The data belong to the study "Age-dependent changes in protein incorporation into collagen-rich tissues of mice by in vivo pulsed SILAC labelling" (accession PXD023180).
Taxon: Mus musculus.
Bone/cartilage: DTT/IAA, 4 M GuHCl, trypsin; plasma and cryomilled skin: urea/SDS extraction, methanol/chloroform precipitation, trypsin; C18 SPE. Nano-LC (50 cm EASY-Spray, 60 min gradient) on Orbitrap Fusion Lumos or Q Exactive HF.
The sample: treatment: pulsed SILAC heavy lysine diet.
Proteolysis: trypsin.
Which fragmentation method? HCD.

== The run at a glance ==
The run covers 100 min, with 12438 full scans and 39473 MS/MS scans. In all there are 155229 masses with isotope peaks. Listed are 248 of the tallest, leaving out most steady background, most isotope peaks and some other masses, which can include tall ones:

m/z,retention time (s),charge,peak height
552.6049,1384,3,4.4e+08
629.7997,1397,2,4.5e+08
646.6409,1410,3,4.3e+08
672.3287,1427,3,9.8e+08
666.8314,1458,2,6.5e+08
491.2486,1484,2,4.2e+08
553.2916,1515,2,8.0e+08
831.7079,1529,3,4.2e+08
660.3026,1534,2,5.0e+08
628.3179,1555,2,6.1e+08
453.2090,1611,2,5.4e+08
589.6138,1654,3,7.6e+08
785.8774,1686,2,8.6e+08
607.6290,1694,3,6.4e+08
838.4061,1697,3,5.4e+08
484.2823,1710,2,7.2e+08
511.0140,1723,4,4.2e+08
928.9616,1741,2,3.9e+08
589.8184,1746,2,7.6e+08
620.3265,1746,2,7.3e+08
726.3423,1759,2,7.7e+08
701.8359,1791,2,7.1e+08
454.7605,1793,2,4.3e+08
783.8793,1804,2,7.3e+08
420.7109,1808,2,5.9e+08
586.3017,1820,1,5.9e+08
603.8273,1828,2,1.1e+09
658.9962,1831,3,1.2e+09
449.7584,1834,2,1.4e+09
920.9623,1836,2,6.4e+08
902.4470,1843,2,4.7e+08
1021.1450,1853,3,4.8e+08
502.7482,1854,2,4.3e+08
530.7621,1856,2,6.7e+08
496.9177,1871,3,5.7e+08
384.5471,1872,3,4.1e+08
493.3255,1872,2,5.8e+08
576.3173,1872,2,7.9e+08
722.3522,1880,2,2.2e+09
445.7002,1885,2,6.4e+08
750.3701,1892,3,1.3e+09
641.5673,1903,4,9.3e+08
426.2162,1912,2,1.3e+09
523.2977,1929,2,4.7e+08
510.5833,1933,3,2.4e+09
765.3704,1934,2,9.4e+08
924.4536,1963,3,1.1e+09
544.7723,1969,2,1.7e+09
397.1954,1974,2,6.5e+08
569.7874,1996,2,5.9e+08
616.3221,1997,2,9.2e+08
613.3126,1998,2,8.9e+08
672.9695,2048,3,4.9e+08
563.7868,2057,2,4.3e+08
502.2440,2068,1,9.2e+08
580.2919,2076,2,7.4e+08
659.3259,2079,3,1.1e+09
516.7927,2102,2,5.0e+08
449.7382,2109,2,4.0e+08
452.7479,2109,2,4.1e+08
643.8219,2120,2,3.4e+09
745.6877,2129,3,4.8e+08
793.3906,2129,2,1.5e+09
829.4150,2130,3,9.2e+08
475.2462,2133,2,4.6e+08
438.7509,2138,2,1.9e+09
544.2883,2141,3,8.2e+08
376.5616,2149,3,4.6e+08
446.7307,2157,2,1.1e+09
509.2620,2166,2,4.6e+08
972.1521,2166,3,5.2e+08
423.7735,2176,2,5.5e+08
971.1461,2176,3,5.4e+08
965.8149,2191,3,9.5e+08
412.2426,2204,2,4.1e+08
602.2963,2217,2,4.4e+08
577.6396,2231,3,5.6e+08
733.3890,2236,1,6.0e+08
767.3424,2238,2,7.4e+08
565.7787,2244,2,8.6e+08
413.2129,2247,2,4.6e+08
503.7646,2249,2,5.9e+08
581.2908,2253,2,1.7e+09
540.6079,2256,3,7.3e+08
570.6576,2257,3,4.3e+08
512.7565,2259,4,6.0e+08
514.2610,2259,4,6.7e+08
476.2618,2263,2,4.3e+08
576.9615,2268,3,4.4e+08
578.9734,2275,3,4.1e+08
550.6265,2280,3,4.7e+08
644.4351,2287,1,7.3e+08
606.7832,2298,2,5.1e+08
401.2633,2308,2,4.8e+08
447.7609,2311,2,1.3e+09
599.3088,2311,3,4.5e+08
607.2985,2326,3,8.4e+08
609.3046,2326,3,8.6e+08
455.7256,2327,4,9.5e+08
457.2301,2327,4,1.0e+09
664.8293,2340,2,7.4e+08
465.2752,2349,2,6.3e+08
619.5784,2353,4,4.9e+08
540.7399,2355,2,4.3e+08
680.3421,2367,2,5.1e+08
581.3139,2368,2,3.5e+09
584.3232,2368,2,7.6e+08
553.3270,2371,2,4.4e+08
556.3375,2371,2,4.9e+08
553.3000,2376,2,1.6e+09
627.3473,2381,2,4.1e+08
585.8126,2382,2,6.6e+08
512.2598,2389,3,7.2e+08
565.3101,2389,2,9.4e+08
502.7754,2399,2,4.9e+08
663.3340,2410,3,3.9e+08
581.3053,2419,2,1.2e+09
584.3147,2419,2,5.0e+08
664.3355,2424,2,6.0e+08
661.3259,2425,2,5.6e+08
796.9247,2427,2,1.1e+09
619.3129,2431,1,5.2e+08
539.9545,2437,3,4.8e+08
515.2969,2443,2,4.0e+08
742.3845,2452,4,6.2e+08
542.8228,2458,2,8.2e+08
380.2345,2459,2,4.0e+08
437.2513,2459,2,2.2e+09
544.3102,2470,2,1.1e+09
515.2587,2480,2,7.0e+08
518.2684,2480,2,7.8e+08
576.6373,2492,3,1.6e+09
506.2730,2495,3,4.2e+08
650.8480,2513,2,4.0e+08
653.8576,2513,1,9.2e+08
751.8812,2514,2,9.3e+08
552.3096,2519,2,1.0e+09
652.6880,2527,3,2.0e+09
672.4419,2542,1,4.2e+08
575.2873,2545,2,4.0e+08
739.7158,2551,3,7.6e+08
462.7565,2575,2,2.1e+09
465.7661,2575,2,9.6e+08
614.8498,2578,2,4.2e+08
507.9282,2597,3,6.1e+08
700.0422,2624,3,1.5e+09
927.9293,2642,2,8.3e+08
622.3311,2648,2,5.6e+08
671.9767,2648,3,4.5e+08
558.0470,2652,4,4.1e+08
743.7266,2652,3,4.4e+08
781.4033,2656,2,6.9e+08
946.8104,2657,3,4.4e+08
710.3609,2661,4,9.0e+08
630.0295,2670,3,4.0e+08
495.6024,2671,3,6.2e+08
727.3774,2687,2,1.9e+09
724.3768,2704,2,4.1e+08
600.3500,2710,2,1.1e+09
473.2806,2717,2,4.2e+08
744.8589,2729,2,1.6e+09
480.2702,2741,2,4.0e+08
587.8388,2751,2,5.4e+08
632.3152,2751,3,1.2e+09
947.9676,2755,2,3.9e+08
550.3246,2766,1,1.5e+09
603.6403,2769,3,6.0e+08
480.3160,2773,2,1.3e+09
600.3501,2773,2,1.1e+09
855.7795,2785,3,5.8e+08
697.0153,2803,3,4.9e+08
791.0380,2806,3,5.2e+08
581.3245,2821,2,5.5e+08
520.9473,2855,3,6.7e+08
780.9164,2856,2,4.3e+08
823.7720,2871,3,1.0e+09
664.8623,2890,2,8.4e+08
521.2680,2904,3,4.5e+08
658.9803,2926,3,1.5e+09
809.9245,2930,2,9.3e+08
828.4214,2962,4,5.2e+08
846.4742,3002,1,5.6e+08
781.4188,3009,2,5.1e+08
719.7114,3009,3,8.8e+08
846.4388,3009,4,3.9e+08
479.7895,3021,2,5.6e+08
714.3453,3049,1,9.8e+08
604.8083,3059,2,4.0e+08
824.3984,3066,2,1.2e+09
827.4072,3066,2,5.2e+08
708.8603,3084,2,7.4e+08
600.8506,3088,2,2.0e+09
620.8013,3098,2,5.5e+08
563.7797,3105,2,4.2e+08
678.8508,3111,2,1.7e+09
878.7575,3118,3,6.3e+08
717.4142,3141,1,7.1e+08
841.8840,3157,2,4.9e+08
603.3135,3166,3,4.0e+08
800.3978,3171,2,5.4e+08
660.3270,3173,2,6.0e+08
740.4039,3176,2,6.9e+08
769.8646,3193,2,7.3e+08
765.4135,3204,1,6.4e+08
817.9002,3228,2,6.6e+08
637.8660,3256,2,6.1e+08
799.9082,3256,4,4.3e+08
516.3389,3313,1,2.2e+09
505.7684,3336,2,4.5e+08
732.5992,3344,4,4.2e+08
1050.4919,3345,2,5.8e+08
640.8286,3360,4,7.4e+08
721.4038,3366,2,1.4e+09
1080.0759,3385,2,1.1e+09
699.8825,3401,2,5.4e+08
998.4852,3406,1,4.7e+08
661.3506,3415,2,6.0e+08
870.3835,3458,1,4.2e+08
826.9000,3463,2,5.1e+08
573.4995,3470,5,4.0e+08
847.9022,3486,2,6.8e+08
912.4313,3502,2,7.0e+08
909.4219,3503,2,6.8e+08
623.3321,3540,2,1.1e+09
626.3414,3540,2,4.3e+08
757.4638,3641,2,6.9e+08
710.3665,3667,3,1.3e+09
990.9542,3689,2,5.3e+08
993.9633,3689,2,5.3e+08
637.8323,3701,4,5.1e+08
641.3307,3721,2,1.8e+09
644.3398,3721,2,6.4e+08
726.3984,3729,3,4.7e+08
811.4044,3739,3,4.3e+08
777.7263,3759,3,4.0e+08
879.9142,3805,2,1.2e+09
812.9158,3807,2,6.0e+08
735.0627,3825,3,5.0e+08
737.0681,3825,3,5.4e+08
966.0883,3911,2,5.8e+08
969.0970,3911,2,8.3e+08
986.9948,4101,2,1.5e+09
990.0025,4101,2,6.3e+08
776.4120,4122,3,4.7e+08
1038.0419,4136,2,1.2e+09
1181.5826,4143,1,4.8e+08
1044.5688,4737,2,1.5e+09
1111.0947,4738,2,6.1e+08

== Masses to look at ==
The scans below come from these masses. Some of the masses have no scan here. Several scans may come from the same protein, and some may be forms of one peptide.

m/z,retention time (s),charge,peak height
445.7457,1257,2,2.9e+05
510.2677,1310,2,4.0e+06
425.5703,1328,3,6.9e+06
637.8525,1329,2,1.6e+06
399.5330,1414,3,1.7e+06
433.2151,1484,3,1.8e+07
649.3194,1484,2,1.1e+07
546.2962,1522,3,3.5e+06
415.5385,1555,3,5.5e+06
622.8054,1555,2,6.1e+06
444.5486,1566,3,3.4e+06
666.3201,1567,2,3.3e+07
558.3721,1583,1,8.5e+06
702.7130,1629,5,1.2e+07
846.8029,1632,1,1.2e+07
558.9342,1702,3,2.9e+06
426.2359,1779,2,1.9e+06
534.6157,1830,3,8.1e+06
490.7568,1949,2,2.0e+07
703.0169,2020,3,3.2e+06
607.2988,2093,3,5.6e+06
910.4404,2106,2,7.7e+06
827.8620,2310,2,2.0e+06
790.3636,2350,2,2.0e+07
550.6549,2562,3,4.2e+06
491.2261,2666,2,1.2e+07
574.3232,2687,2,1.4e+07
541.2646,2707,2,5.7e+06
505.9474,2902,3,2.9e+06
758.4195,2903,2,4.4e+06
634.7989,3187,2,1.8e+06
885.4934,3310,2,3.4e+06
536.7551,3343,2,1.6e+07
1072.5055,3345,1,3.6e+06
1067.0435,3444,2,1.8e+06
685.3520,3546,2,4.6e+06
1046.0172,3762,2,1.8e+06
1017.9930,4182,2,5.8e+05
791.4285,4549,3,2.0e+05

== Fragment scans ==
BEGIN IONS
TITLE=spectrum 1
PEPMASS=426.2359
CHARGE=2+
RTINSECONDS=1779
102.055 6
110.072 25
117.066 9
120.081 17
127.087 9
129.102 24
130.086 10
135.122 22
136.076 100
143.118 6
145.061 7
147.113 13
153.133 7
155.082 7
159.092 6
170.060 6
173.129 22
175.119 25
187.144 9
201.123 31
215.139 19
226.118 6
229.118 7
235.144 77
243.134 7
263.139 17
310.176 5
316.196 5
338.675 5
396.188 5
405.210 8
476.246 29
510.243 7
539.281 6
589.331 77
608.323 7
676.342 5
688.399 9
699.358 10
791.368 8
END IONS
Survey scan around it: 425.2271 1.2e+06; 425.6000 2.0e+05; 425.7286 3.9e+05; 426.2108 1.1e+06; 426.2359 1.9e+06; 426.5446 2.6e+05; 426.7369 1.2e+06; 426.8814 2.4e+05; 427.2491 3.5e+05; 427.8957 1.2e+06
Call: YVIATER (confident)
From: Lactotransferrin (Ltf, P08071)
Fragment ions:
y(1): 175.119
y(3): 405.210
y(4): 476.246
y(5): 589.331
y(6): 688.399
b(2): 263.139
a(2): 235.144
imm(E): 102.055
imm(Y): 136.076

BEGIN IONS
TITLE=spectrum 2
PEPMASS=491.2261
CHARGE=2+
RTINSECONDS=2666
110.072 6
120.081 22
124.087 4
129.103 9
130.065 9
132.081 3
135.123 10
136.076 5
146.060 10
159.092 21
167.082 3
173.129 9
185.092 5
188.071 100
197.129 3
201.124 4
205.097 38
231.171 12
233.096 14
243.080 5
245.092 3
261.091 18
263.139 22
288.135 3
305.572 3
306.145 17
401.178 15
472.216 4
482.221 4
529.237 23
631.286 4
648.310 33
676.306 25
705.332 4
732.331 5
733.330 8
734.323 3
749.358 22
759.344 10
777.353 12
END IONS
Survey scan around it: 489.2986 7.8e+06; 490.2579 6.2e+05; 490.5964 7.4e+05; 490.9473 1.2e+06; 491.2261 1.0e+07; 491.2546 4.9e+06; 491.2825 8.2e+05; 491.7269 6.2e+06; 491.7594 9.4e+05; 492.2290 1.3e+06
Call: REDAGFTW (confident)
From: Lactotransferrin (Ltf, P08071)
Fragment ions:
y(1): 205.097
y(2): 306.145
b(3): 401.178
b(4): 472.216
b(5): 529.237
b(6): 676.306
b(7): 777.353
y(2)-H2O: 288.135
b(7)-H2O: 759.344
a(6): 648.310
a(7): 749.358
prec-H2O^2+: 482.221
imm(F): 120.081
imm(W): 159.092

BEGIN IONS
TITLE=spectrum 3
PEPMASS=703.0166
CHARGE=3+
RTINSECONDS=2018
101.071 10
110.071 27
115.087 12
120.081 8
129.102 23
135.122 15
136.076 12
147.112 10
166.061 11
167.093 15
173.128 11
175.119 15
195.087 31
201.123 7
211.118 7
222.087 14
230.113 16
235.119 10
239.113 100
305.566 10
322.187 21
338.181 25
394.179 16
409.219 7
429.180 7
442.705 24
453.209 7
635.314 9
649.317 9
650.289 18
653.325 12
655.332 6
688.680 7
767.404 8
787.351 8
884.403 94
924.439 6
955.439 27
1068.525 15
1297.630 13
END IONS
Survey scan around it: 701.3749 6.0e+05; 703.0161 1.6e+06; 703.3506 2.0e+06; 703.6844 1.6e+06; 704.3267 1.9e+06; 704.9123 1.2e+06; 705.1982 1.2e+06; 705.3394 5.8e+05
Call: THVDSLR[Deamidated]TQLAPHSEQMR (probable)
From: Apolipoprotein A-I (Apoa1, Q00623)
Fragment ions:
y(1): 175.119
y(5): 650.289
y(6): 787.351
y(6)^2+: 394.179
y(7): 884.403
y(7)^2+: 442.705
y(8): 955.439
y(9): 1068.525
y(11): 1297.630
y(11)^2+: 649.317
b(2): 239.113
b(3): 338.181
b(4): 453.209
b(6): 653.325
b(6)-H2O: 635.314
a(2): 211.118
SL-CO internal: 173.128
SL internal: 201.123
TQ internal: 230.113
PH internal: 235.119
imm(Q): 101.071
imm(H): 110.071

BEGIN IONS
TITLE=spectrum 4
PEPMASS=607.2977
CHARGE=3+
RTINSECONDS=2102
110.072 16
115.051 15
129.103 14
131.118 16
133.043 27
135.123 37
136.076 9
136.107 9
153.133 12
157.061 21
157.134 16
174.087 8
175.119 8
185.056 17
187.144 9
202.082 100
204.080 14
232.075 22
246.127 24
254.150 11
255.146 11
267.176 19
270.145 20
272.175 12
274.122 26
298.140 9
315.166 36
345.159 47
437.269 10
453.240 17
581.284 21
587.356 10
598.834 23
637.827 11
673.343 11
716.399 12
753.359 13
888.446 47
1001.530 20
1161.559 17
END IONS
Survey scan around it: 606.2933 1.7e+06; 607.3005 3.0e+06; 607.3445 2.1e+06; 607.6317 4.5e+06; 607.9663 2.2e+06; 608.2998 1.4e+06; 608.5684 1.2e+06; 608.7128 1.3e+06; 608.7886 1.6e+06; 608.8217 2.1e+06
Call: SNLC[Carbamidomethyl]ALC[Carbamidomethyl]IGDEK[Label:13C(6)]GENK[Label:13C(6)] (confident)
From: Lactotransferrin (Ltf, P08071)
Fragment ions:
y(1): 153.133
y(2): 267.176
y(4): 453.240
y(5): 587.356
y(6): 716.399
y(8): 888.446
y(9): 1001.530
y(10): 1161.559
y(10)^2+: 581.284
y(11)^2+: 637.827
y(12)^2+: 673.343
y(13)^2+: 753.359
b(2): 202.082
b(3): 315.166
y(1)-H2O: 135.123
y(1)-NH3: 136.107
b(2)-NH3: 185.056
b(3)-NH3: 298.140
a(2): 174.087
C[Carbamidomethyl]A-CO internal: 204.080
C[Carbamidomethyl]A internal: 232.075
LC[Carbamidomethyl]-CO internal: 246.127
LC[Carbamidomethyl] internal: 274.122
LC[Carbamidomethyl]A internal: 345.159
imm(C(cam)): 133.043

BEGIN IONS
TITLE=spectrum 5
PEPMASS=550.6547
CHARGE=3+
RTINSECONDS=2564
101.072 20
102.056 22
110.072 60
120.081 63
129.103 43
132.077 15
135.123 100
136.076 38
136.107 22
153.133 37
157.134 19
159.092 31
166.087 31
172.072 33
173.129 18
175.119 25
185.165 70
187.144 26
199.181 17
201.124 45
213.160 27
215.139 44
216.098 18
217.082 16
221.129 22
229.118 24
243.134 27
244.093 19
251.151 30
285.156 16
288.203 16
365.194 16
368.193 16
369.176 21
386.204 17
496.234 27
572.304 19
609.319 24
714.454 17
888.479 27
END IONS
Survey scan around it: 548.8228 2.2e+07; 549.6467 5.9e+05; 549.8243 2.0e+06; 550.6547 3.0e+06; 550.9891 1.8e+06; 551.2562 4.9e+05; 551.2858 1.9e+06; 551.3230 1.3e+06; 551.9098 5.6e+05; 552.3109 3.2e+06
Call: LHNMIVDLDNVVK[Label:13C(6)]K[Label:13C(6)] (likely)
From: MICOS complex subunit Mic60 (Immt, Q8CAQ8), if the peptide is right
Fragment ions:
y(1): 153.133
y(6): 714.454
b(2): 251.151
b(3): 365.194
b(4): 496.234
b(5): 609.319
y(1)-H2O: 135.123
y(1)-NH3: 136.107
imm(H): 110.072

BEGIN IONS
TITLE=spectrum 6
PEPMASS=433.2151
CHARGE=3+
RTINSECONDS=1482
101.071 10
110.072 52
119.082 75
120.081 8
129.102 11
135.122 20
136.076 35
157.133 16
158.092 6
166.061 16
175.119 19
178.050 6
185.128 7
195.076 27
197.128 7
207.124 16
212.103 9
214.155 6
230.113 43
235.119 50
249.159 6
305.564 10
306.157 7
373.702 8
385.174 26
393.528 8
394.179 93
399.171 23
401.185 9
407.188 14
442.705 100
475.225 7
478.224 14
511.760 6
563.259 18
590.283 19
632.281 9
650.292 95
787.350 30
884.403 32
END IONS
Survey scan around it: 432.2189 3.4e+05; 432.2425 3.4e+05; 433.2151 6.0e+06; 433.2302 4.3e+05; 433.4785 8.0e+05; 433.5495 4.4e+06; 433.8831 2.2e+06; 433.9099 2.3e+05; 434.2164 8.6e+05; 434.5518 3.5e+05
Relative to scan 3, the neutral mass is about 809.40 Da lighter. Recurring here: scan 3's y(1), y(5), y(6), y(6)^2+, y(7) and y(7)^2+.
Call: TQLAPHSEQMR (confident)
From: Apolipoprotein A-I (Apoa1, Q00623)
Fragment ions:
y(1): 175.119
y(2): 306.157
y(4): 563.259
y(5): 650.292
y(6): 787.350
y(6)^2+: 394.179
y(7): 884.403
y(7)^2+: 442.705
y(8)^2+: 478.224
b(2): 230.113
y(1)-NH3: 158.092
y(5)-H2O: 632.281
y(6)-H2O^2+: 385.174
y(10)-NH3^2+: 590.283
b(2)-H2O: 212.103
LA-CO internal: 157.133
LA internal: 185.128
PH-CO internal: 207.124
PH internal: 235.119
imm(Q): 101.071
imm(H): 110.072

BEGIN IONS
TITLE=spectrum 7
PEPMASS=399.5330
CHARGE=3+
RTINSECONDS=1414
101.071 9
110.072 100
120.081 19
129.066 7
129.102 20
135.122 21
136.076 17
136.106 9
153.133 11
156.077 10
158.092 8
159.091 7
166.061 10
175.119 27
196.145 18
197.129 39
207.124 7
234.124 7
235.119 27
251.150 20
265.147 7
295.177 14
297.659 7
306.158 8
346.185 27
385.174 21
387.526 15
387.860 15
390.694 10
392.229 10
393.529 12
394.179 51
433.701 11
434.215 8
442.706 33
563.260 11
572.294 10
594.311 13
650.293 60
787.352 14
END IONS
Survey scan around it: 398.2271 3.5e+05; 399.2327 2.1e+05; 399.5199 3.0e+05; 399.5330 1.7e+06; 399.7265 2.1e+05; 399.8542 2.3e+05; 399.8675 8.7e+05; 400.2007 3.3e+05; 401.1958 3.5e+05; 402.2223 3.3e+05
Relative to scan 6, this peptide measures about 101.05 Da lighter. Recurring here: scan 6's y(1), y(2), y(4), y(5), y(6), y(6)^2+ and y(7)^2+.
Call: QLAPHSEQMR (confident)
From: Apolipoprotein A-I (Apoa1, Q00623)
Fragment ions:
y(1): 175.119
y(2): 306.158
y(3): 434.215
y(4): 563.260
y(5): 650.293
y(6): 787.352
y(6)^2+: 394.179
y(7)^2+: 442.706
y(1)-NH3: 158.092
y(6)-H2O^2+: 385.174
y(7)-H2O^2+: 433.701
b(3)-H2O: 295.177
b(4)-H2O: 392.229
b(5)-H2O^2+: 265.147
a(1): 101.071
prec-H2O^3+: 393.529
PH-CO internal: 207.124
PH internal: 235.119
imm(H): 110.072

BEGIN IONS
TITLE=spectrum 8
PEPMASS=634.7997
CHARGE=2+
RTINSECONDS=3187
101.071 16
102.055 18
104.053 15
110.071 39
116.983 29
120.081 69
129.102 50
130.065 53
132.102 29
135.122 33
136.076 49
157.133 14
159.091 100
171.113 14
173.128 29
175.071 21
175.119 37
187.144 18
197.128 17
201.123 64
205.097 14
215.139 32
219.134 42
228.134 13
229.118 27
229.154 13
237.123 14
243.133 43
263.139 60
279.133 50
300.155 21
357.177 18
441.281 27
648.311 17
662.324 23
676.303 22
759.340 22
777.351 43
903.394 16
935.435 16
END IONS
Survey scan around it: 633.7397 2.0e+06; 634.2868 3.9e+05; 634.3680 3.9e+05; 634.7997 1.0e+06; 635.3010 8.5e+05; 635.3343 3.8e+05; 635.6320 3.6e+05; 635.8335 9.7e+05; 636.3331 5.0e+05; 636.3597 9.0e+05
Call: REDAGFTWSSL (likely)
From: Lactotransferrin (Ltf, P08071), if the peptide is right
Fragment ions:
y(1): 132.102
y(2): 219.134
b(6): 676.303
b(7): 777.351
y(2)-H2O: 201.123
b(7)-H2O: 759.340
a(6): 648.311
imm(E): 102.055
imm(F): 120.081
imm(W): 159.091

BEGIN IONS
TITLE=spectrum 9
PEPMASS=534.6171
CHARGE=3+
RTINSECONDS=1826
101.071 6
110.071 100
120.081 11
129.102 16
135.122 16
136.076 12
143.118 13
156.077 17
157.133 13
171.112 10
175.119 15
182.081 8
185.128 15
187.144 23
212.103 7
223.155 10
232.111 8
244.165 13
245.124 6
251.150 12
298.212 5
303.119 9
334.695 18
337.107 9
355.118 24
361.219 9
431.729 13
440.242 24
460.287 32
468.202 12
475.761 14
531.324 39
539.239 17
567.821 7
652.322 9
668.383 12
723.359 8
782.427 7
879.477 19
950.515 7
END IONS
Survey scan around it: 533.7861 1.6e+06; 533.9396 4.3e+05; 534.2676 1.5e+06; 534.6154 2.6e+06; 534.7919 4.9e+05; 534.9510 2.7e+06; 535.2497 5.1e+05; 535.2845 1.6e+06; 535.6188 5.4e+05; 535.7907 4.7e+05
Call: NCHLAIAPNHAVVSR (confident)
From: Lactotransferrin (Ltf, P08071)
Fragment ions:
y(1): 175.119
y(3): 361.219
y(4): 460.287
y(5): 531.324
y(6): 668.383
y(6)^2+: 334.695
y(7): 782.427
y(8): 879.477
y(8)^2+: 440.242
y(9): 950.515
y(9)^2+: 475.761
y(11)^2+: 567.821
b(3): 355.118
b(4): 468.202
b(5): 539.239
b(6): 652.322
b(7): 723.359
y(2)-NH3: 245.124
y(8)-NH3^2+: 431.729
b(3)-H2O: 337.107
AV-CO internal: 143.118
LA-CO internal: 157.133
AV internal: 171.112
LA internal: 185.128
PN internal: 212.103
HL-CO internal: 223.155
HL internal: 251.150
LAI internal: 298.212
imm(H): 110.071

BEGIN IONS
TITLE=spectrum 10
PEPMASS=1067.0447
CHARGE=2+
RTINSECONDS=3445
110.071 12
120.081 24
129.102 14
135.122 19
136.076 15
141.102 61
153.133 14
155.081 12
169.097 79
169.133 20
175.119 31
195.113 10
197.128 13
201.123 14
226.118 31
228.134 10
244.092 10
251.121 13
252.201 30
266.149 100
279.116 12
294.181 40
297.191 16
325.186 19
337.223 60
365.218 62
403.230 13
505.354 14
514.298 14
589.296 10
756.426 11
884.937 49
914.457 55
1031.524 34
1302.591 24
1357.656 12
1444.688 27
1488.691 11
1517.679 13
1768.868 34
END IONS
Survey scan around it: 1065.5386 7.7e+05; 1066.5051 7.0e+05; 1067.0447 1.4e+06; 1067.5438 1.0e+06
Call: APPVPGAVSGGSGEVDELFDVK[Label:13C(6)] (probable)
From: Coatomer subunit epsilon (Cope, O89079)
Fragment ions:
y(1): 153.133
y(2): 252.201
y(4): 514.298
y(6): 756.426
y(13): 1357.656
y(14): 1444.688
y(18): 1768.868
y(18)^2+: 884.937
y(21)^2+: 1031.524
b(2): 169.097
b(3): 266.149
b(4): 365.218
y(1)-H2O: 135.122
b(17)-H2O: 1488.691
a(2): 141.102
a(4): 337.223
PG internal: 155.081
PV-CO internal: 169.133
PP internal: 195.113
PV internal: 197.128
PGA internal: 226.118
GAV internal: 228.134
PPV internal: 294.181
VPGA internal: 325.186
imm(F): 120.081

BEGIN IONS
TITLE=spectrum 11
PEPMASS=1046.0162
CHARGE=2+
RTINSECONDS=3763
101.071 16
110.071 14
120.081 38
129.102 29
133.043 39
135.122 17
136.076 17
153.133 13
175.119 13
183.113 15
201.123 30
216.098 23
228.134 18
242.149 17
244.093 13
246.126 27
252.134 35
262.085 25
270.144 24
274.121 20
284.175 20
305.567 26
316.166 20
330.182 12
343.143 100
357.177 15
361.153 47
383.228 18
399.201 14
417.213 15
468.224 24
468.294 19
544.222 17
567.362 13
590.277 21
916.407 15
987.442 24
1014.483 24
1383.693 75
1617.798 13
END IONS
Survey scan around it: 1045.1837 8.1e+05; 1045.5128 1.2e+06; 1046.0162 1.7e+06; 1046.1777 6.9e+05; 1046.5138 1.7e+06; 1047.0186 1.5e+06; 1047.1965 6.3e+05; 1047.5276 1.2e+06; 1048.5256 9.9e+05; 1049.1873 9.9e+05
Call: VTC[Carbamidomethyl]ISFPTTEDC[Carbamidomethyl]IVAIMK[Label:13C(6)] (probable)
From: Lactotransferrin (Ltf, P08071)
Fragment ions:
y(1): 153.133
y(2): 284.175
y(4): 468.294
y(5): 567.362
y(12): 1383.693
y(14): 1617.798
b(2): 201.123
b(3): 361.153
y(1)-H2O: 135.122
b(2)-H2O: 183.113
b(3)-H2O: 343.143
PTTED internal: 544.222
imm(F): 120.081
imm(C(cam)): 133.043

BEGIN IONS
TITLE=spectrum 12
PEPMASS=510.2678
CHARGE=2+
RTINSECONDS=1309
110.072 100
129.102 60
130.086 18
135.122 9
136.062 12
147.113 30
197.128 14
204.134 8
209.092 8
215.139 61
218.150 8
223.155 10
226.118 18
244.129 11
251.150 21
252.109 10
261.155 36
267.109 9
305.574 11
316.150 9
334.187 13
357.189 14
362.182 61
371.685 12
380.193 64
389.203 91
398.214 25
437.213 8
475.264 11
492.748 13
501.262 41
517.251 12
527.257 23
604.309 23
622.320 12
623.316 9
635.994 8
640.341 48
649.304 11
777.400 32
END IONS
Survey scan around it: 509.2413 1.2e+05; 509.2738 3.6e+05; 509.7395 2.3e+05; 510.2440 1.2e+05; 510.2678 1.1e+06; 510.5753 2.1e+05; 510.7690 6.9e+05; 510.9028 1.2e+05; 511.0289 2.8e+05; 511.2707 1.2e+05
Call: EIHLEHNK (confident)
From: Asporin (Aspn, Q99MQ4)
Fragment ions:
y(1): 147.113
y(2): 261.155
y(3): 398.214
y(4): 527.257
y(5): 640.341
y(6): 777.400
y(6)^2+: 389.203
b(3): 380.193
b(5): 622.320
b(7)^2+: 437.213
y(1)-H2O: 129.102
y(1)-NH3: 130.086
y(2)-NH3: 244.129
y(5)-NH3: 623.316
b(3)-H2O: 362.182
b(4)-H2O: 475.264
b(5)-H2O: 604.309
a(2): 215.139
prec-H2O^2+: 501.262
IH-CO internal: 223.155
IH internal: 251.150
HN internal: 252.109
EH internal: 267.109
HLEH internal: 517.251
imm(H): 110.072

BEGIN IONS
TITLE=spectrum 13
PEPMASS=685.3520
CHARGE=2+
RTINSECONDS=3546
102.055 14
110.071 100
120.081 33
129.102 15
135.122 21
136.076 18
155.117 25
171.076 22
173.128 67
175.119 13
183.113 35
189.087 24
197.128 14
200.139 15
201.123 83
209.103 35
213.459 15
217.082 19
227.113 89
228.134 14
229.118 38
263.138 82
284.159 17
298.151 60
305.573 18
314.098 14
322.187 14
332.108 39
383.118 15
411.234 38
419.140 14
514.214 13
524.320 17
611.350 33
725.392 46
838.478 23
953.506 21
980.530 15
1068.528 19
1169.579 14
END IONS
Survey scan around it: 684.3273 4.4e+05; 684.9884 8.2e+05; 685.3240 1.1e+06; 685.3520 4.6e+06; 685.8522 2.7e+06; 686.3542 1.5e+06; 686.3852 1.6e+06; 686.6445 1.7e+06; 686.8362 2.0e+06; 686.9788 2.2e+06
Call: LSTDDLNSLIAHA (confident)
From: MICOS complex subunit Mic60 (Immt, Q8CAQ8)
Fragment ions:
y(2): 227.113
y(3): 298.151
y(4): 411.234
y(5): 524.320
y(6): 611.350
y(7): 725.392
y(8): 838.478
y(9): 953.506
y(10): 1068.528
y(11): 1169.579
b(2): 201.123
y(2)-H2O: 209.103
b(2)-H2O: 183.113
b(3)-H2O: 284.159
b(5)-H2O: 514.214
a(2): 173.128
ST-H2O internal: 171.076
ST internal: 189.087
LN-CO internal: 200.139
TD internal: 217.082
LN internal: 228.134
DL internal: 229.118
TDD-H2O internal: 314.098
IAH internal: 322.187
TDD internal: 332.108
STDD internal: 419.140
imm(H): 110.071

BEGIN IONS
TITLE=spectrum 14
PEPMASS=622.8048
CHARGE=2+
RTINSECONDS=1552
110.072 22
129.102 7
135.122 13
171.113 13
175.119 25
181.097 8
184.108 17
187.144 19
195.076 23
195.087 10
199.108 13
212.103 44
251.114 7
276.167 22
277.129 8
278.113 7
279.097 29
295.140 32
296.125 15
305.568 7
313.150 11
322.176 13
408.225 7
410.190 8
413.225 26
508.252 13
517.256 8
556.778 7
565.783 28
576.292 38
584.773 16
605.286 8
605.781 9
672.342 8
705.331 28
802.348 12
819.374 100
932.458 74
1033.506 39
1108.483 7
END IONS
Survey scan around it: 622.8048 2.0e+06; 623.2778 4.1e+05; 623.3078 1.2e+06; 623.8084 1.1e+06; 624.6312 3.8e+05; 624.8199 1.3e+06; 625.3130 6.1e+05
Call: NPTLNEYHTR (confident)
From: Apolipoprotein A-I (Apoa1, Q00623)
Fragment ions:
y(1): 175.119
y(2): 276.167
y(3): 413.225
y(4): 576.292
y(5): 705.331
y(6): 819.374
y(6)^2+: 410.190
y(7): 932.458
y(8): 1033.506
y(8)^2+: 517.256
y(9)^2+: 565.783
b(2): 212.103
b(3): 313.150
y(6)-NH3: 802.348
y(8)-H2O^2+: 508.252
y(9)-H2O^2+: 556.778
b(2)-NH3: 195.076
b(3)-H2O: 295.140
b(3)-NH3: 296.125
b(4)-H2O: 408.225
a(2): 184.108
PT-CO internal: 171.113
PT-H2O internal: 181.097
PT internal: 199.108
imm(H): 110.072

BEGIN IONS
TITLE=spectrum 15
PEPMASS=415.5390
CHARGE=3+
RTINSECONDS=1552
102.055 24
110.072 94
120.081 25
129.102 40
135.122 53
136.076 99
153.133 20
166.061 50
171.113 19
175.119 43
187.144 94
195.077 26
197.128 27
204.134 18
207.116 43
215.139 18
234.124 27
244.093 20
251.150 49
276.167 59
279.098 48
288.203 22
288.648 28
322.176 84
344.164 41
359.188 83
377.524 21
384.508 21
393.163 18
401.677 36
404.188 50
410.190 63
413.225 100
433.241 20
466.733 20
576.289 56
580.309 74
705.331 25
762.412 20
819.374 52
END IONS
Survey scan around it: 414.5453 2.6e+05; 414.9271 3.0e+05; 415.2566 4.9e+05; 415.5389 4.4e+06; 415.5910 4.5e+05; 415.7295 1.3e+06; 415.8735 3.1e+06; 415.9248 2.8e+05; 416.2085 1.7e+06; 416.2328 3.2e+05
The same neutral mass as scan 14, in a different charge state and at about the same time. Shared peaks include that scan's y(1), y(2), y(3), y(4), y(5), y(6) and y(6)^2+.
Call: NPTLNEYHTR (confident)
From: Apolipoprotein A-I (Apoa1, Q00623)
Fragment ions:
y(1): 175.119
y(2): 276.167
y(3): 413.225
y(3)^2+: 207.116
y(4): 576.289
y(4)^2+: 288.648
y(5): 705.331
y(6): 819.374
y(6)^2+: 410.190
y(7)^2+: 466.733
y(9)^3+: 377.524
y(5)-H2O^2+: 344.164
y(6)-NH3^2+: 401.677
b(2)-NH3: 195.077
TL-CO internal: 187.144
TL-H2O internal: 197.128
TL internal: 215.139
NE internal: 244.093
imm(E): 102.055
imm(H): 110.072
imm(Y): 136.076

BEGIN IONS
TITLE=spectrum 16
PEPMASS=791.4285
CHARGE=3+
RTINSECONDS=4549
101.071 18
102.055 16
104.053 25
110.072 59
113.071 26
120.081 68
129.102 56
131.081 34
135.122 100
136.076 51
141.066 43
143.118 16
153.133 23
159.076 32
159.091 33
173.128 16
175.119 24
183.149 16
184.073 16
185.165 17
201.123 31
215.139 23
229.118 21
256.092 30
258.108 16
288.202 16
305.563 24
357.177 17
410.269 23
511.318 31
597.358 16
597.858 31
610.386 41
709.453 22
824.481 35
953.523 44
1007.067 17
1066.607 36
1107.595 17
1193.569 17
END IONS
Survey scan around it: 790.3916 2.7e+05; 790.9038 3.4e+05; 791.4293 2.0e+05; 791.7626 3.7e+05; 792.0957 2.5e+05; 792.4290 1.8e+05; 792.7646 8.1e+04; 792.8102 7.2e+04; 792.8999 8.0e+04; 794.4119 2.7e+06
Call: GTDSGAQEVVK[Label:13C(6)]DILEDVVTSAVK[Label:13C(6)] (probable)
From: Brefeldin A-inhibited guanine nucleotide-exchange protein 2 (Arfgef2, A2A5R2)
Fragment ions:
y(1): 153.133
y(4): 410.269
y(5): 511.318
y(6): 610.386
y(7): 709.453
y(8): 824.481
y(9): 953.523
y(10): 1066.607
y(21)^2+: 1107.595
b(2): 159.076
b(12): 1193.569
y(1)-H2O: 135.122
b(2)-H2O: 141.066
b(3)-H2O: 256.092
a(2): 131.081
QEV internal: 357.177
imm(Q): 101.071
imm(E): 102.055

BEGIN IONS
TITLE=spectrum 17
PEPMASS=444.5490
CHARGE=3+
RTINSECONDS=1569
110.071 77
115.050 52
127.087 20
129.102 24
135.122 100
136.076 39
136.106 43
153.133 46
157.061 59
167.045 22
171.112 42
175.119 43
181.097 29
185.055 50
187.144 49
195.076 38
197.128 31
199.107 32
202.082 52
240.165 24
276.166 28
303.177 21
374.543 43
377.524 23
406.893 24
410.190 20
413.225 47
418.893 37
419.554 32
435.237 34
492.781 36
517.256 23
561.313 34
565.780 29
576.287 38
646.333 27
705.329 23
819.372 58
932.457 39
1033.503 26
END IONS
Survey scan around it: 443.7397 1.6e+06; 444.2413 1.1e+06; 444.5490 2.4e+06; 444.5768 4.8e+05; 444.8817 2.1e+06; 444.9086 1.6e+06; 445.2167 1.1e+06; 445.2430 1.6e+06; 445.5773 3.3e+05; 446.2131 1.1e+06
Compared with scan 15, the neutral mass is about 87.03 Da heavier. Shared peaks include scan 15's y(1), y(2), y(3), y(4), y(5), y(6), y(6)^2+ and y(9)^3+.
Call: SNPTLNEYHTR (confident)
From: Apolipoprotein A-I (Apoa1, Q00623)
Fragment ions:
y(1): 175.119
y(2): 276.166
y(3): 413.225
y(4): 576.287
y(5): 705.329
y(6): 819.372
y(6)^2+: 410.190
y(7): 932.457
y(8): 1033.503
y(8)^2+: 517.256
y(9)^2+: 565.780
y(9)^3+: 377.524
b(2): 202.082
b(2)-NH3: 185.055
imm(H): 110.071
imm(Y): 136.076

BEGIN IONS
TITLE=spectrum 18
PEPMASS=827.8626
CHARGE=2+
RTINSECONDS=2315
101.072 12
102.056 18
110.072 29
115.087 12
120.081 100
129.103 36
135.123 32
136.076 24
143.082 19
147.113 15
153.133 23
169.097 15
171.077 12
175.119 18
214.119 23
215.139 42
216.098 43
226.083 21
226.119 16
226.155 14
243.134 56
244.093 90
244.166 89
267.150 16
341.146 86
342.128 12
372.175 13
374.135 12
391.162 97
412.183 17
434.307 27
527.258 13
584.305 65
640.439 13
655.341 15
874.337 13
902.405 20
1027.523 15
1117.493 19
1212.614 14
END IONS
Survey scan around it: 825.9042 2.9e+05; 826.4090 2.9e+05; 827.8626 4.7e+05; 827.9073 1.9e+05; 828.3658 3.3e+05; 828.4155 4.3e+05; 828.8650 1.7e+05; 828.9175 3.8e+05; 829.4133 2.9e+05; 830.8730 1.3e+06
Call: NEFFSQSC[Carbamidomethyl]APGADPK (confident)
From: Lactotransferrin (Ltf, P08071)
Fragment ions:
y(1): 147.113
y(2): 244.166
y(6): 584.305
y(7): 655.341
y(9): 902.405
y(11): 1117.493
b(2): 244.093
b(3): 391.162
y(1)-H2O: 129.103
y(2)-H2O: 226.155
b(2)-H2O: 226.083
b(3)-NH3: 374.135
a(2): 216.098
AP internal: 169.097
APG internal: 226.119
PGAD internal: 341.146
imm(Q): 101.072
imm(E): 102.056
imm(F): 120.081

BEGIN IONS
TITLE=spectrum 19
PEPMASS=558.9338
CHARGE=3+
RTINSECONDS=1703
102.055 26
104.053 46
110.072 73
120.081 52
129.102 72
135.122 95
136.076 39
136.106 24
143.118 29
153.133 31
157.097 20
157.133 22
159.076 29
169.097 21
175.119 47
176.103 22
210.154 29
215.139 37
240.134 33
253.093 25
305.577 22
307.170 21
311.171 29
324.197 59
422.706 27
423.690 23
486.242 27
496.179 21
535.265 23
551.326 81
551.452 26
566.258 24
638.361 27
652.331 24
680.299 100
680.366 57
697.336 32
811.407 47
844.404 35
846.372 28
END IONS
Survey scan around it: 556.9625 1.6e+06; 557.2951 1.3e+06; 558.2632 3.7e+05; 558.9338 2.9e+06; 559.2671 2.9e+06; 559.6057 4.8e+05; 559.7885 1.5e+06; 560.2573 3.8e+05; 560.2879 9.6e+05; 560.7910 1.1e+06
Call: AIHDENPSMEGGINGK[Label:13C(6)] (confident)
From: DNA (cytosine-5)-methyltransferase 1 (Dnmt1, P13864)
Fragment ions:
y(1): 153.133
y(2): 210.154
y(3): 324.197
y(6): 551.326
y(7): 680.366
y(8): 811.407
b(5): 566.258
b(6): 680.299
y(1)-H2O: 135.122
y(1)-NH3: 136.106
y(3)-NH3: 307.170
b(8)-H2O: 846.372
b(8)-H2O^2+: 423.690
a(2): 157.133
HD internal: 253.093
HDEN internal: 496.179
imm(E): 102.055
imm(M): 104.053
imm(H): 110.072

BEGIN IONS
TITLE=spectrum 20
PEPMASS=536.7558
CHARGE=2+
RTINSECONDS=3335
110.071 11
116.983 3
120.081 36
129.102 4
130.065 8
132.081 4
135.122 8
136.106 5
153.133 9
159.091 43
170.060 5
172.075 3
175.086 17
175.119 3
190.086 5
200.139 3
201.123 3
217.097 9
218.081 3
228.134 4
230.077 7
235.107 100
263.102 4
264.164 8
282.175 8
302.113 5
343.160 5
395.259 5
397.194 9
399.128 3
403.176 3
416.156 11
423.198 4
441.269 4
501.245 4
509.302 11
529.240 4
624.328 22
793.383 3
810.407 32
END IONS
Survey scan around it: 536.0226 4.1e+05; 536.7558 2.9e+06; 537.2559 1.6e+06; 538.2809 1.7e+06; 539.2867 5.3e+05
Call: DFWDNLEK[Label:13C(6)] (confident)
From: Apolipoprotein A-I (Apoa1, Q00623)
Fragment ions:
y(1): 153.133
y(2): 282.175
y(3): 395.259
y(4): 509.302
y(5): 624.328
y(6): 810.407
b(2): 263.102
y(1)-H2O: 135.122
y(1)-NH3: 136.106
y(2)-H2O: 264.164
y(6)-NH3: 793.383
y(6)-NH3^2+: 397.194
a(2): 235.107
NL-CO internal: 200.139
NL internal: 228.134
DN internal: 230.077
WD internal: 302.113
DNL internal: 343.160
WDN internal: 416.156
WDNL internal: 529.240
imm(F): 120.081
imm(W): 159.091

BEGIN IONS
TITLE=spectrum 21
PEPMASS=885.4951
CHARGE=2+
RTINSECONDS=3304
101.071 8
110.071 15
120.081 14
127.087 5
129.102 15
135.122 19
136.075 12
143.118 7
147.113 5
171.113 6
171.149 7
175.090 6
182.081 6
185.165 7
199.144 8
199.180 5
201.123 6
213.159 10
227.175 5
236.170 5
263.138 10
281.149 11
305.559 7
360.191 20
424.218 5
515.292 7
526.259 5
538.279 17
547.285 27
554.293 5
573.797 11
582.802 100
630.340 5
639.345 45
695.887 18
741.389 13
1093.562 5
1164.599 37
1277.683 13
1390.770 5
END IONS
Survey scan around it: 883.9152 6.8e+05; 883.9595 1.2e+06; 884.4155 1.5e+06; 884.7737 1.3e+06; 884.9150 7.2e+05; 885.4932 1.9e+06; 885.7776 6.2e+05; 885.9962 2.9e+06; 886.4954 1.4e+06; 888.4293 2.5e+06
Call: GITSRPEPPSAAILVVY (confident)
From: Extended synaptotagmin-1 (Esyt1, Q3U7R1)
Fragment ions:
y(1): 182.081
y(2): 281.149
b(2): 171.113
b(5): 515.292
b(7): 741.389
b(11): 1093.562
b(11)^2+: 547.285
b(12): 1164.599
b(12)^2+: 582.802
b(13): 1277.683
b(13)^2+: 639.345
b(14): 1390.770
b(14)^2+: 695.887
y(2)-H2O: 263.138
b(11)-H2O^2+: 538.279
b(12)-H2O^2+: 573.797
b(13)-H2O^2+: 630.340
a(2): 143.118
VV-CO internal: 171.149
LV-CO internal: 185.165
VV internal: 199.144
IL-CO internal: 199.180
LV internal: 213.159
IL internal: 227.175
PPSAA internal: 424.218
imm(Y): 136.075

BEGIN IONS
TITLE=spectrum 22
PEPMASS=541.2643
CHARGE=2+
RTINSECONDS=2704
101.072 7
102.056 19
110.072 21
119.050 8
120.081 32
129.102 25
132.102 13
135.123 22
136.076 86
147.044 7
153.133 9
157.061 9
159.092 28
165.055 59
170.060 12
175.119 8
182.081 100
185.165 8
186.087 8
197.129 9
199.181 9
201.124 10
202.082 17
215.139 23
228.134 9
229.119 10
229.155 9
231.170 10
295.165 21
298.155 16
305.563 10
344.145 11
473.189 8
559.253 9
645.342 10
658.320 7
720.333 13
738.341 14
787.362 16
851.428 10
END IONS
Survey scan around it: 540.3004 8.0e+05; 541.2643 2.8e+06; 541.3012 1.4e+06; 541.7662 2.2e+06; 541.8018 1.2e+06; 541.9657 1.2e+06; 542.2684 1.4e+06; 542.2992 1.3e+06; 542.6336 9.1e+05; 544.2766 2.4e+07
Call: WKEDVELY (confident)
From: Apolipoprotein A-I (Apoa1, Q00623)
Fragment ions:
y(1): 182.081
y(2): 295.165
b(4): 559.253
b(5): 658.320
b(6): 787.362
b(2)-NH3: 298.155
EDV internal: 344.145
EDVE internal: 473.189
imm(E): 102.056
imm(Y): 136.076
imm(W): 159.092

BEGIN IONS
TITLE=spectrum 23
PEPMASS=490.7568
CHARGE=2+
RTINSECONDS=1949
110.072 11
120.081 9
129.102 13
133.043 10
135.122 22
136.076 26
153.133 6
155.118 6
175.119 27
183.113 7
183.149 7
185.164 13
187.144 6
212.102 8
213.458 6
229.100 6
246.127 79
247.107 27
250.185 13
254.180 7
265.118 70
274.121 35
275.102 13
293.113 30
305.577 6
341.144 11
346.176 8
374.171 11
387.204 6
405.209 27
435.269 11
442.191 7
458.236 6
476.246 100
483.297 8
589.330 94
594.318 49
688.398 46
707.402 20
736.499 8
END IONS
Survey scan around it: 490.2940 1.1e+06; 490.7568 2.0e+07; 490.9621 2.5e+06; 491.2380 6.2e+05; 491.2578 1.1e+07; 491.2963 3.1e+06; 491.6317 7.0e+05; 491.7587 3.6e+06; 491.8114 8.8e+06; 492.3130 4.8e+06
Relative to scan 1, the neutral mass is about 129.04 Da heavier. Shared peaks include that scan's y(1), y(3), y(4), y(5) and y(6).
Call: EYVIATER (confident)
From: Lactotransferrin (Ltf, P08071)
Fragment ions:
y(1): 175.119
y(3): 405.209
y(4): 476.246
y(5): 589.330
y(6): 688.398
b(2): 293.113
y(4)-H2O: 458.236
b(2)-H2O: 275.102
b(3)-H2O: 374.171
a(2): 265.118
imm(Y): 136.076

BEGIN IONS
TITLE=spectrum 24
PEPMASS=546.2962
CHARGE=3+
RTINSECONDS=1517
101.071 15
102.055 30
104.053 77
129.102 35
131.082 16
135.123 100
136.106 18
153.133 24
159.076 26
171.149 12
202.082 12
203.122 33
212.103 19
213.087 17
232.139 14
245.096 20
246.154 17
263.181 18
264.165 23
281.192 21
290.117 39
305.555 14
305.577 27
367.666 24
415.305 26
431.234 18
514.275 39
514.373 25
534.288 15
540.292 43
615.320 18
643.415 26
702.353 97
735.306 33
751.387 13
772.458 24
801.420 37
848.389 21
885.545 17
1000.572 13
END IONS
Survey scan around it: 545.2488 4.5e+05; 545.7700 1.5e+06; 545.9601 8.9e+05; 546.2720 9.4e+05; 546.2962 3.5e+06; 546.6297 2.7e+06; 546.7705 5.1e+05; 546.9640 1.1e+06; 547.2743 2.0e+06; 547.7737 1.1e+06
Call: QEMNK[Label:13C(6)]DLEEVK[Label:13C(6)]QK[Label:13C(6)] (confident)
From: Apolipoprotein A-I (Apoa1, Q00623)
Fragment ions:
y(1): 153.133
y(2): 281.192
y(3): 415.305
y(4): 514.373
y(5): 643.415
y(6): 772.458
y(7): 885.545
y(8): 1000.572
y(1)-H2O: 135.123
y(1)-NH3: 136.106
y(2)-H2O: 263.181
y(2)-NH3: 264.165
b(6)-NH3: 735.306
b(6)-H2O^2+: 367.666
b(7)-NH3: 848.389
a(1): 101.071
prec-H2O^3+: 540.292
imm(E): 102.055
imm(M): 104.053

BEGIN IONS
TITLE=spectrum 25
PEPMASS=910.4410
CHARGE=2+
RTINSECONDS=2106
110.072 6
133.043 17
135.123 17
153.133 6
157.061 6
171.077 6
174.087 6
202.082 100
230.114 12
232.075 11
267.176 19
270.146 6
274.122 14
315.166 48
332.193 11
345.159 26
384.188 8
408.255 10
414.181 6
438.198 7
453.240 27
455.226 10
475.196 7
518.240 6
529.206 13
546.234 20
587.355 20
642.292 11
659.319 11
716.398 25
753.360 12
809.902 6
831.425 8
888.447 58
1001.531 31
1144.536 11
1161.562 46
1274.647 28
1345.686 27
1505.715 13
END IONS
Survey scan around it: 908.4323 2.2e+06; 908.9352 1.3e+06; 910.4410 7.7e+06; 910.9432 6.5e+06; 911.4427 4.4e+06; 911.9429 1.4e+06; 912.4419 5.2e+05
Same neutral mass as scan 4, in a different charge state and at about the same time. Shared peaks include that scan's y(2), y(4), y(5), y(6), y(8), y(9), y(10) and y(13)^2+.
Call: SNLC[Carbamidomethyl]ALC[Carbamidomethyl]IGDEK[Label:13C(6)]GENK[Label:13C(6)] (confident)
From: Lactotransferrin (Ltf, P08071)
Fragment ions:
y(1): 153.133
y(2): 267.176
y(4): 453.240
y(5): 587.355
y(6): 716.398
y(7): 831.425
y(8): 888.447
y(9): 1001.531
y(10): 1161.562
y(11): 1274.647
y(12): 1345.686
y(13): 1505.715
y(13)^2+: 753.360
y(14)^2+: 809.902
b(2): 202.082
b(3): 315.166
b(4): 475.196
b(5): 546.234
b(6): 659.319
y(1)-H2O: 135.123
y(10)-NH3: 1144.536
b(5)-NH3: 529.206
b(6)-NH3: 642.292
a(2): 174.087
a(5): 518.240
C[Carbamidomethyl]A internal: 232.075
LC[Carbamidomethyl] internal: 274.122
LC[Carbamidomethyl]A internal: 345.159
imm(C(cam)): 133.043

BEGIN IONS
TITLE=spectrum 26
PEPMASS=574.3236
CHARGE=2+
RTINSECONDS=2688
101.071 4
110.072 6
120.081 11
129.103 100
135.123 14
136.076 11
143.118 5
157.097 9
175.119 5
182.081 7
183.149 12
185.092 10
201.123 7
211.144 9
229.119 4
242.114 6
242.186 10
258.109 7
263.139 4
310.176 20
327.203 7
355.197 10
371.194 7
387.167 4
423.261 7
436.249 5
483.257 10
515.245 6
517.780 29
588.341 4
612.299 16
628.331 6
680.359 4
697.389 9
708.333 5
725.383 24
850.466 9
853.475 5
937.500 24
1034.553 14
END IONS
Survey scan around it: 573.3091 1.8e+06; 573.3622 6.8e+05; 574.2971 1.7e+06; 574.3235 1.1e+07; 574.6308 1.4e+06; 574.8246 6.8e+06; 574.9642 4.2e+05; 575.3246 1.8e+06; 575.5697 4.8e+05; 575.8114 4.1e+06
Call: IPSGLQELKY (confident)
From: Asporin (Aspn, Q99MQ4)
Fragment ions:
y(1): 182.081
y(2): 310.176
y(3): 423.261
y(5): 680.359
y(7): 850.466
y(8): 937.500
y(9): 1034.553
y(9)^2+: 517.780
b(2): 211.144
b(4): 355.197
b(7): 725.383
a(2): 183.149
a(4): 327.203
a(7): 697.389
PSG internal: 242.114
LQE internal: 371.194
PSGLQ internal: 483.257
PSGLQE internal: 612.299
imm(Q): 101.071
imm(Y): 136.076

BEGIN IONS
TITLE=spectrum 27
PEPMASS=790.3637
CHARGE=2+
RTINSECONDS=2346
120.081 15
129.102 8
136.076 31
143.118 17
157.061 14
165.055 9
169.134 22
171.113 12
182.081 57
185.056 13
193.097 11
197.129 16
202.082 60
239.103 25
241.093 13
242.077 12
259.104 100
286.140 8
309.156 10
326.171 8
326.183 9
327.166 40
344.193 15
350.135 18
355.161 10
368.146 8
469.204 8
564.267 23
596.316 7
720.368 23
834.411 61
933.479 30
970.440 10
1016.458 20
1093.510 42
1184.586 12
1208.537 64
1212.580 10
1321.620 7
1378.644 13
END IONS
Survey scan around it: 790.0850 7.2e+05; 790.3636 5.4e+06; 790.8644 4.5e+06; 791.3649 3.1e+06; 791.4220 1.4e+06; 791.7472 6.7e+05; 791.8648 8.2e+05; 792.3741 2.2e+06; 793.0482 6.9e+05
Call: SNGLDC[Carbamidomethyl]VNRPVEGY (confident)
From: Lactotransferrin (Ltf, P08071)
Fragment ions:
y(1): 182.081
y(2): 239.103
y(3): 368.146
y(5): 564.267
y(6): 720.368
y(7): 834.411
y(8): 933.479
y(9): 1093.510
y(10): 1208.537
y(11): 1321.620
y(12): 1378.644
b(2): 202.082
b(3): 259.104
b(9): 1016.458
b(11): 1212.580
y(3)-H2O: 350.135
b(2)-NH3: 185.056
b(3)-H2O: 241.093
b(3)-NH3: 242.077
b(4)-NH3: 355.161
b(5)-H2O: 469.204
a(11): 1184.586
GL-CO internal: 143.118
PV-CO internal: 169.134
GL internal: 171.113
PV internal: 197.129
GLD internal: 286.140
PVE internal: 326.171
imm(Y): 136.076

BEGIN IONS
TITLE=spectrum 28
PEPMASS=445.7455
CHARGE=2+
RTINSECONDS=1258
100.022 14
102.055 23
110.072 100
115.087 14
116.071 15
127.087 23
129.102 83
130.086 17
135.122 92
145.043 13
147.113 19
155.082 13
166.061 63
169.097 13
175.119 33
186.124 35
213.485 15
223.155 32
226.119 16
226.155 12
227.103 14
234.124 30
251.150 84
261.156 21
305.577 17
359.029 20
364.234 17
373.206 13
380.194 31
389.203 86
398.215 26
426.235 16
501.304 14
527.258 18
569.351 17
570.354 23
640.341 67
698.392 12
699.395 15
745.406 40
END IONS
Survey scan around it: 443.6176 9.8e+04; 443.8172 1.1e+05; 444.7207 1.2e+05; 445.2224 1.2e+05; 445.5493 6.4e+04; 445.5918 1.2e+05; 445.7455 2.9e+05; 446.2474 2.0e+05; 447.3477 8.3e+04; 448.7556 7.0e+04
Relative to scan 12, the neutral mass is about 129.04 Da lighter. Recurring here: that scan's y(1), y(2), y(3), y(4), y(5) and y(6)^2+. Moved by the same mass: scan 12's b(3) to 251.150 (b(2) here).
Call: IHLEHNK (confident)
From: Asporin (Aspn, Q99MQ4)
Fragment ions:
y(1): 147.113
y(2): 261.156
y(3): 398.215
y(4): 527.258
y(5): 640.341
y(6)^2+: 389.203
b(2): 251.150
b(3): 364.234
y(1)-H2O: 129.102
y(1)-NH3: 130.086
y(6)-H2O^2+: 380.194
a(2): 223.155
imm(E): 102.055
imm(H): 110.072

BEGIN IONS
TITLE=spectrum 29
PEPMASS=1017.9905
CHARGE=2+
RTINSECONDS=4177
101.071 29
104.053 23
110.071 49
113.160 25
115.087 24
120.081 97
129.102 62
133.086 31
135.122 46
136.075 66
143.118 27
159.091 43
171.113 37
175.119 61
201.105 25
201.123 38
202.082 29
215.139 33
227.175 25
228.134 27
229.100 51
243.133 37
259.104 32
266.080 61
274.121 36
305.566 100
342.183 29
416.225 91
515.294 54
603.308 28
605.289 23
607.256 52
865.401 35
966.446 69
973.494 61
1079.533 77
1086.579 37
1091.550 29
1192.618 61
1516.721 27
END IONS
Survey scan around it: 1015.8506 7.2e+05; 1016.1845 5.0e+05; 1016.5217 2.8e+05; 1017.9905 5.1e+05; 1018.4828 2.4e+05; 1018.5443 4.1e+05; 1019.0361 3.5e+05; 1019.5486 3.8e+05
Call: NSGFLDEWLTLEDVPSGR (probable)
From: Extended synaptotagmin-1 (Esyt1, Q3U7R1)
Fragment ions:
y(1): 175.119
y(4): 416.225
y(5): 515.294
y(9): 973.494
y(10): 1086.579
y(13): 1516.721
b(2): 202.082
b(3): 259.104
imm(F): 120.081
imm(W): 159.091

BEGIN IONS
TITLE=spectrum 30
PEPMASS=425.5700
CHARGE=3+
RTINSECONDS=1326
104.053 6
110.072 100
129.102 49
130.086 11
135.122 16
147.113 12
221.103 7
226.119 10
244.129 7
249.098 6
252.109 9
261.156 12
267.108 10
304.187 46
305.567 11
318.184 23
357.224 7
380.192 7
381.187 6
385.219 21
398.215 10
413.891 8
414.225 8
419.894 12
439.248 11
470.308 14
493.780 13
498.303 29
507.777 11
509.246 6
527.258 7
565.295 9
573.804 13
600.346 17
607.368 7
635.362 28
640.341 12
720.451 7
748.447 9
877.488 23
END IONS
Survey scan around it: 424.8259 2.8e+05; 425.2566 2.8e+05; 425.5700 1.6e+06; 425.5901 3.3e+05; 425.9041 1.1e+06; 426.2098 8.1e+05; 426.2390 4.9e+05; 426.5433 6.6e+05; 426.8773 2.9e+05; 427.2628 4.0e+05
Relative to scan 12, this peptide measures about 255.17 Da heavier. Recurring here: scan 12's y(1), y(2), y(3), y(4) and y(5). Shifted by that mass: that scan's b(3) to 635.362 (b(5) here), b(5) to 877.488 (b(7) here).
Call: VREIHLEHNK (confident)
From: Asporin (Aspn, Q99MQ4)
Fragment ions:
y(1): 147.113
y(2): 261.156
y(3): 398.215
y(4): 527.258
y(5): 640.341
b(3): 385.219
b(4): 498.303
b(5): 635.362
b(5)^2+: 318.184
b(6): 748.447
b(7): 877.488
b(7)^2+: 439.248
b(8)^2+: 507.777
y(1)-H2O: 129.102
y(1)-NH3: 130.086
y(2)-NH3: 244.129
y(3)-NH3: 381.187
y(4)-H2O: 509.246
a(3): 357.224
a(4): 470.308
a(5): 607.368
a(6): 720.451
prec-NH3^3+: 419.894
EH-H2O internal: 249.098
HN internal: 252.109
EH internal: 267.108
EIH internal: 380.192
imm(H): 110.072

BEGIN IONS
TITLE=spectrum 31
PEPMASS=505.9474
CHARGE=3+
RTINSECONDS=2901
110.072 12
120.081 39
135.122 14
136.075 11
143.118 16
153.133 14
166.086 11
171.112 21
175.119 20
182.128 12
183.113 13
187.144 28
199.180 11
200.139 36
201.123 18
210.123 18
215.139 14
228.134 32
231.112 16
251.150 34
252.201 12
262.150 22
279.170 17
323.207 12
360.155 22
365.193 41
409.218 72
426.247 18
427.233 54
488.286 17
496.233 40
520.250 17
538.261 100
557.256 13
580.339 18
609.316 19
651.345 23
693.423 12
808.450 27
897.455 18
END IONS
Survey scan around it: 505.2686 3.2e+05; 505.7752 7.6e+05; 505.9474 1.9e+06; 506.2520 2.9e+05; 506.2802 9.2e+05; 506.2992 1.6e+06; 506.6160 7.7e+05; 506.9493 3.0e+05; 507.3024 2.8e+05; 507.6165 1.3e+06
Call: LHNMIVDLDNVVK[Label:13C(6)] (confident)
From: MICOS complex subunit Mic60 (Immt, Q8CAQ8)
Fragment ions:
y(1): 153.133
y(2): 252.201
y(5): 580.339
y(6): 693.423
y(7): 808.450
b(2): 251.150
b(3): 365.193
b(4): 496.233
b(5): 609.316
y(1)-H2O: 135.122
imm(H): 110.072

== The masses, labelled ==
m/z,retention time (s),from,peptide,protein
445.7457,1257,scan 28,IHLEHNK,Aspn
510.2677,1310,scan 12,EIHLEHNK,Aspn
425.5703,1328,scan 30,VREIHLEHNK,Aspn
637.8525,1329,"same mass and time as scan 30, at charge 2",VREIHLEHNK,Aspn
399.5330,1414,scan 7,QLAPHSEQMR,Apoa1
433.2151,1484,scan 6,TQLAPHSEQMR,Apoa1
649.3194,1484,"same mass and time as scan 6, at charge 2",TQLAPHSEQMR,Apoa1
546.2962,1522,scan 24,QEMNK[Label:13C(6)]DLEEVK[Label:13C(6)]QK[Label:13C(6)],Apoa1
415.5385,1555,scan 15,NPTLNEYHTR,Apoa1
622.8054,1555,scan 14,NPTLNEYHTR,Apoa1
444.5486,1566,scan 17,SNPTLNEYHTR,Apoa1
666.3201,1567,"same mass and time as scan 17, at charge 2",SNPTLNEYHTR,Apoa1
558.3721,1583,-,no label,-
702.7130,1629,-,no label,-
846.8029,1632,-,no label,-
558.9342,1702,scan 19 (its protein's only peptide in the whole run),AIHDENPSMEGGINGK[Label:13C(6)],Dnmt1 (rests on one peptide)
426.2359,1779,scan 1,YVIATER,Ltf
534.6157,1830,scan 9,NCHLAIAPNHAVVSR,Ltf
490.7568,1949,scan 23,EYVIATER,Ltf
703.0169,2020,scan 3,THVDSLR[Deamidated]TQLAPHSEQMR,Apoa1
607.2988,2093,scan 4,SNLC[Carbamidomethyl]ALC[Carbamidomethyl]IGDEK[Label:13C(6)]GENK[Label:13C(6)],Ltf
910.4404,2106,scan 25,SNLC[Carbamidomethyl]ALC[Carbamidomethyl]IGDEK[Label:13C(6)]GENK[Label:13C(6)],Ltf
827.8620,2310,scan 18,NEFFSQSC[Carbamidomethyl]APGADPK,Ltf
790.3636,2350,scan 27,SNGLDC[Carbamidomethyl]VNRPVEGY,Ltf
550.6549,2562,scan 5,LHNMIVDLDNVVK[Label:13C(6)]K[Label:13C(6)] (uncertain),"Immt, if the peptide is right"
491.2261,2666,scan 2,REDAGFTW,Ltf
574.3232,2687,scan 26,IPSGLQELKY,Aspn
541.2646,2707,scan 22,WKEDVELY,Apoa1
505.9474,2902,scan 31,LHNMIVDLDNVVK[Label:13C(6)],Immt
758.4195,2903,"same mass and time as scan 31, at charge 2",LHNMIVDLDNVVK[Label:13C(6)],Immt
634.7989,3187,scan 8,REDAGFTWSSL (uncertain),"Ltf, if the peptide is right"
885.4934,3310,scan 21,GITSRPEPPSAAILVVY,Esyt1
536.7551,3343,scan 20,DFWDNLEK[Label:13C(6)],Apoa1
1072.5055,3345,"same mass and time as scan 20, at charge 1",DFWDNLEK[Label:13C(6)],Apoa1
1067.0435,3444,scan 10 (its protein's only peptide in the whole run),APPVPGAVSGGSGEVDELFDVK[Label:13C(6)],Cope (rests on one peptide)
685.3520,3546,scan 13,LSTDDLNSLIAHA,Immt
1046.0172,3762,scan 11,VTC[Carbamidomethyl]ISFPTTEDC[Carbamidomethyl]IVAIMK[Label:13C(6)],Ltf
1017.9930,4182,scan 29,NSGFLDEWLTLEDVPSGR,Esyt1
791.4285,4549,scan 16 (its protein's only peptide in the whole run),GTDSGAQEVVK[Label:13C(6)]DILEDVVTSAVK[Label:13C(6)],Arfgef2 (rests on one peptide)

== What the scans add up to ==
- Scans 1, 2, 4, 9, 11, 18, 23, 25 and 27: 8 peptides of Lactotransferrin (Ltf, P08071). These scans cover residues 387-404, 438-451, 459-466, 502-532, 604-618 and 682-689 of its 707 residues. Scan 8 may belong here too.
- Scans 3, 6, 7, 14, 15, 17, 20, 22 and 24: 8 peptides of Apolipoprotein A-I (Apoa1, Q00623). These scans cover residues 93-100, 107-119, 131-138, 177-194 and 206-216 of its 264 residues.
- Scans 12, 26, 28 and 30: 4 peptides of Asporin (Aspn, Q99MQ4). These scans cover residues 284-293 and 297-306 of its 373 residues.
- Scans 13 and 31: 2 peptides of MICOS complex subunit Mic60 (Immt, Q8CAQ8). These scans cover residues 330-342 and 395-407 of its 757 residues. Scan 5 may belong here too.
- Scans 21 and 29: 2 peptides of Extended synaptotagmin-1 (Esyt1, Q3U7R1). These scans cover residues 457-473 and 730-747 of its 1092 residues.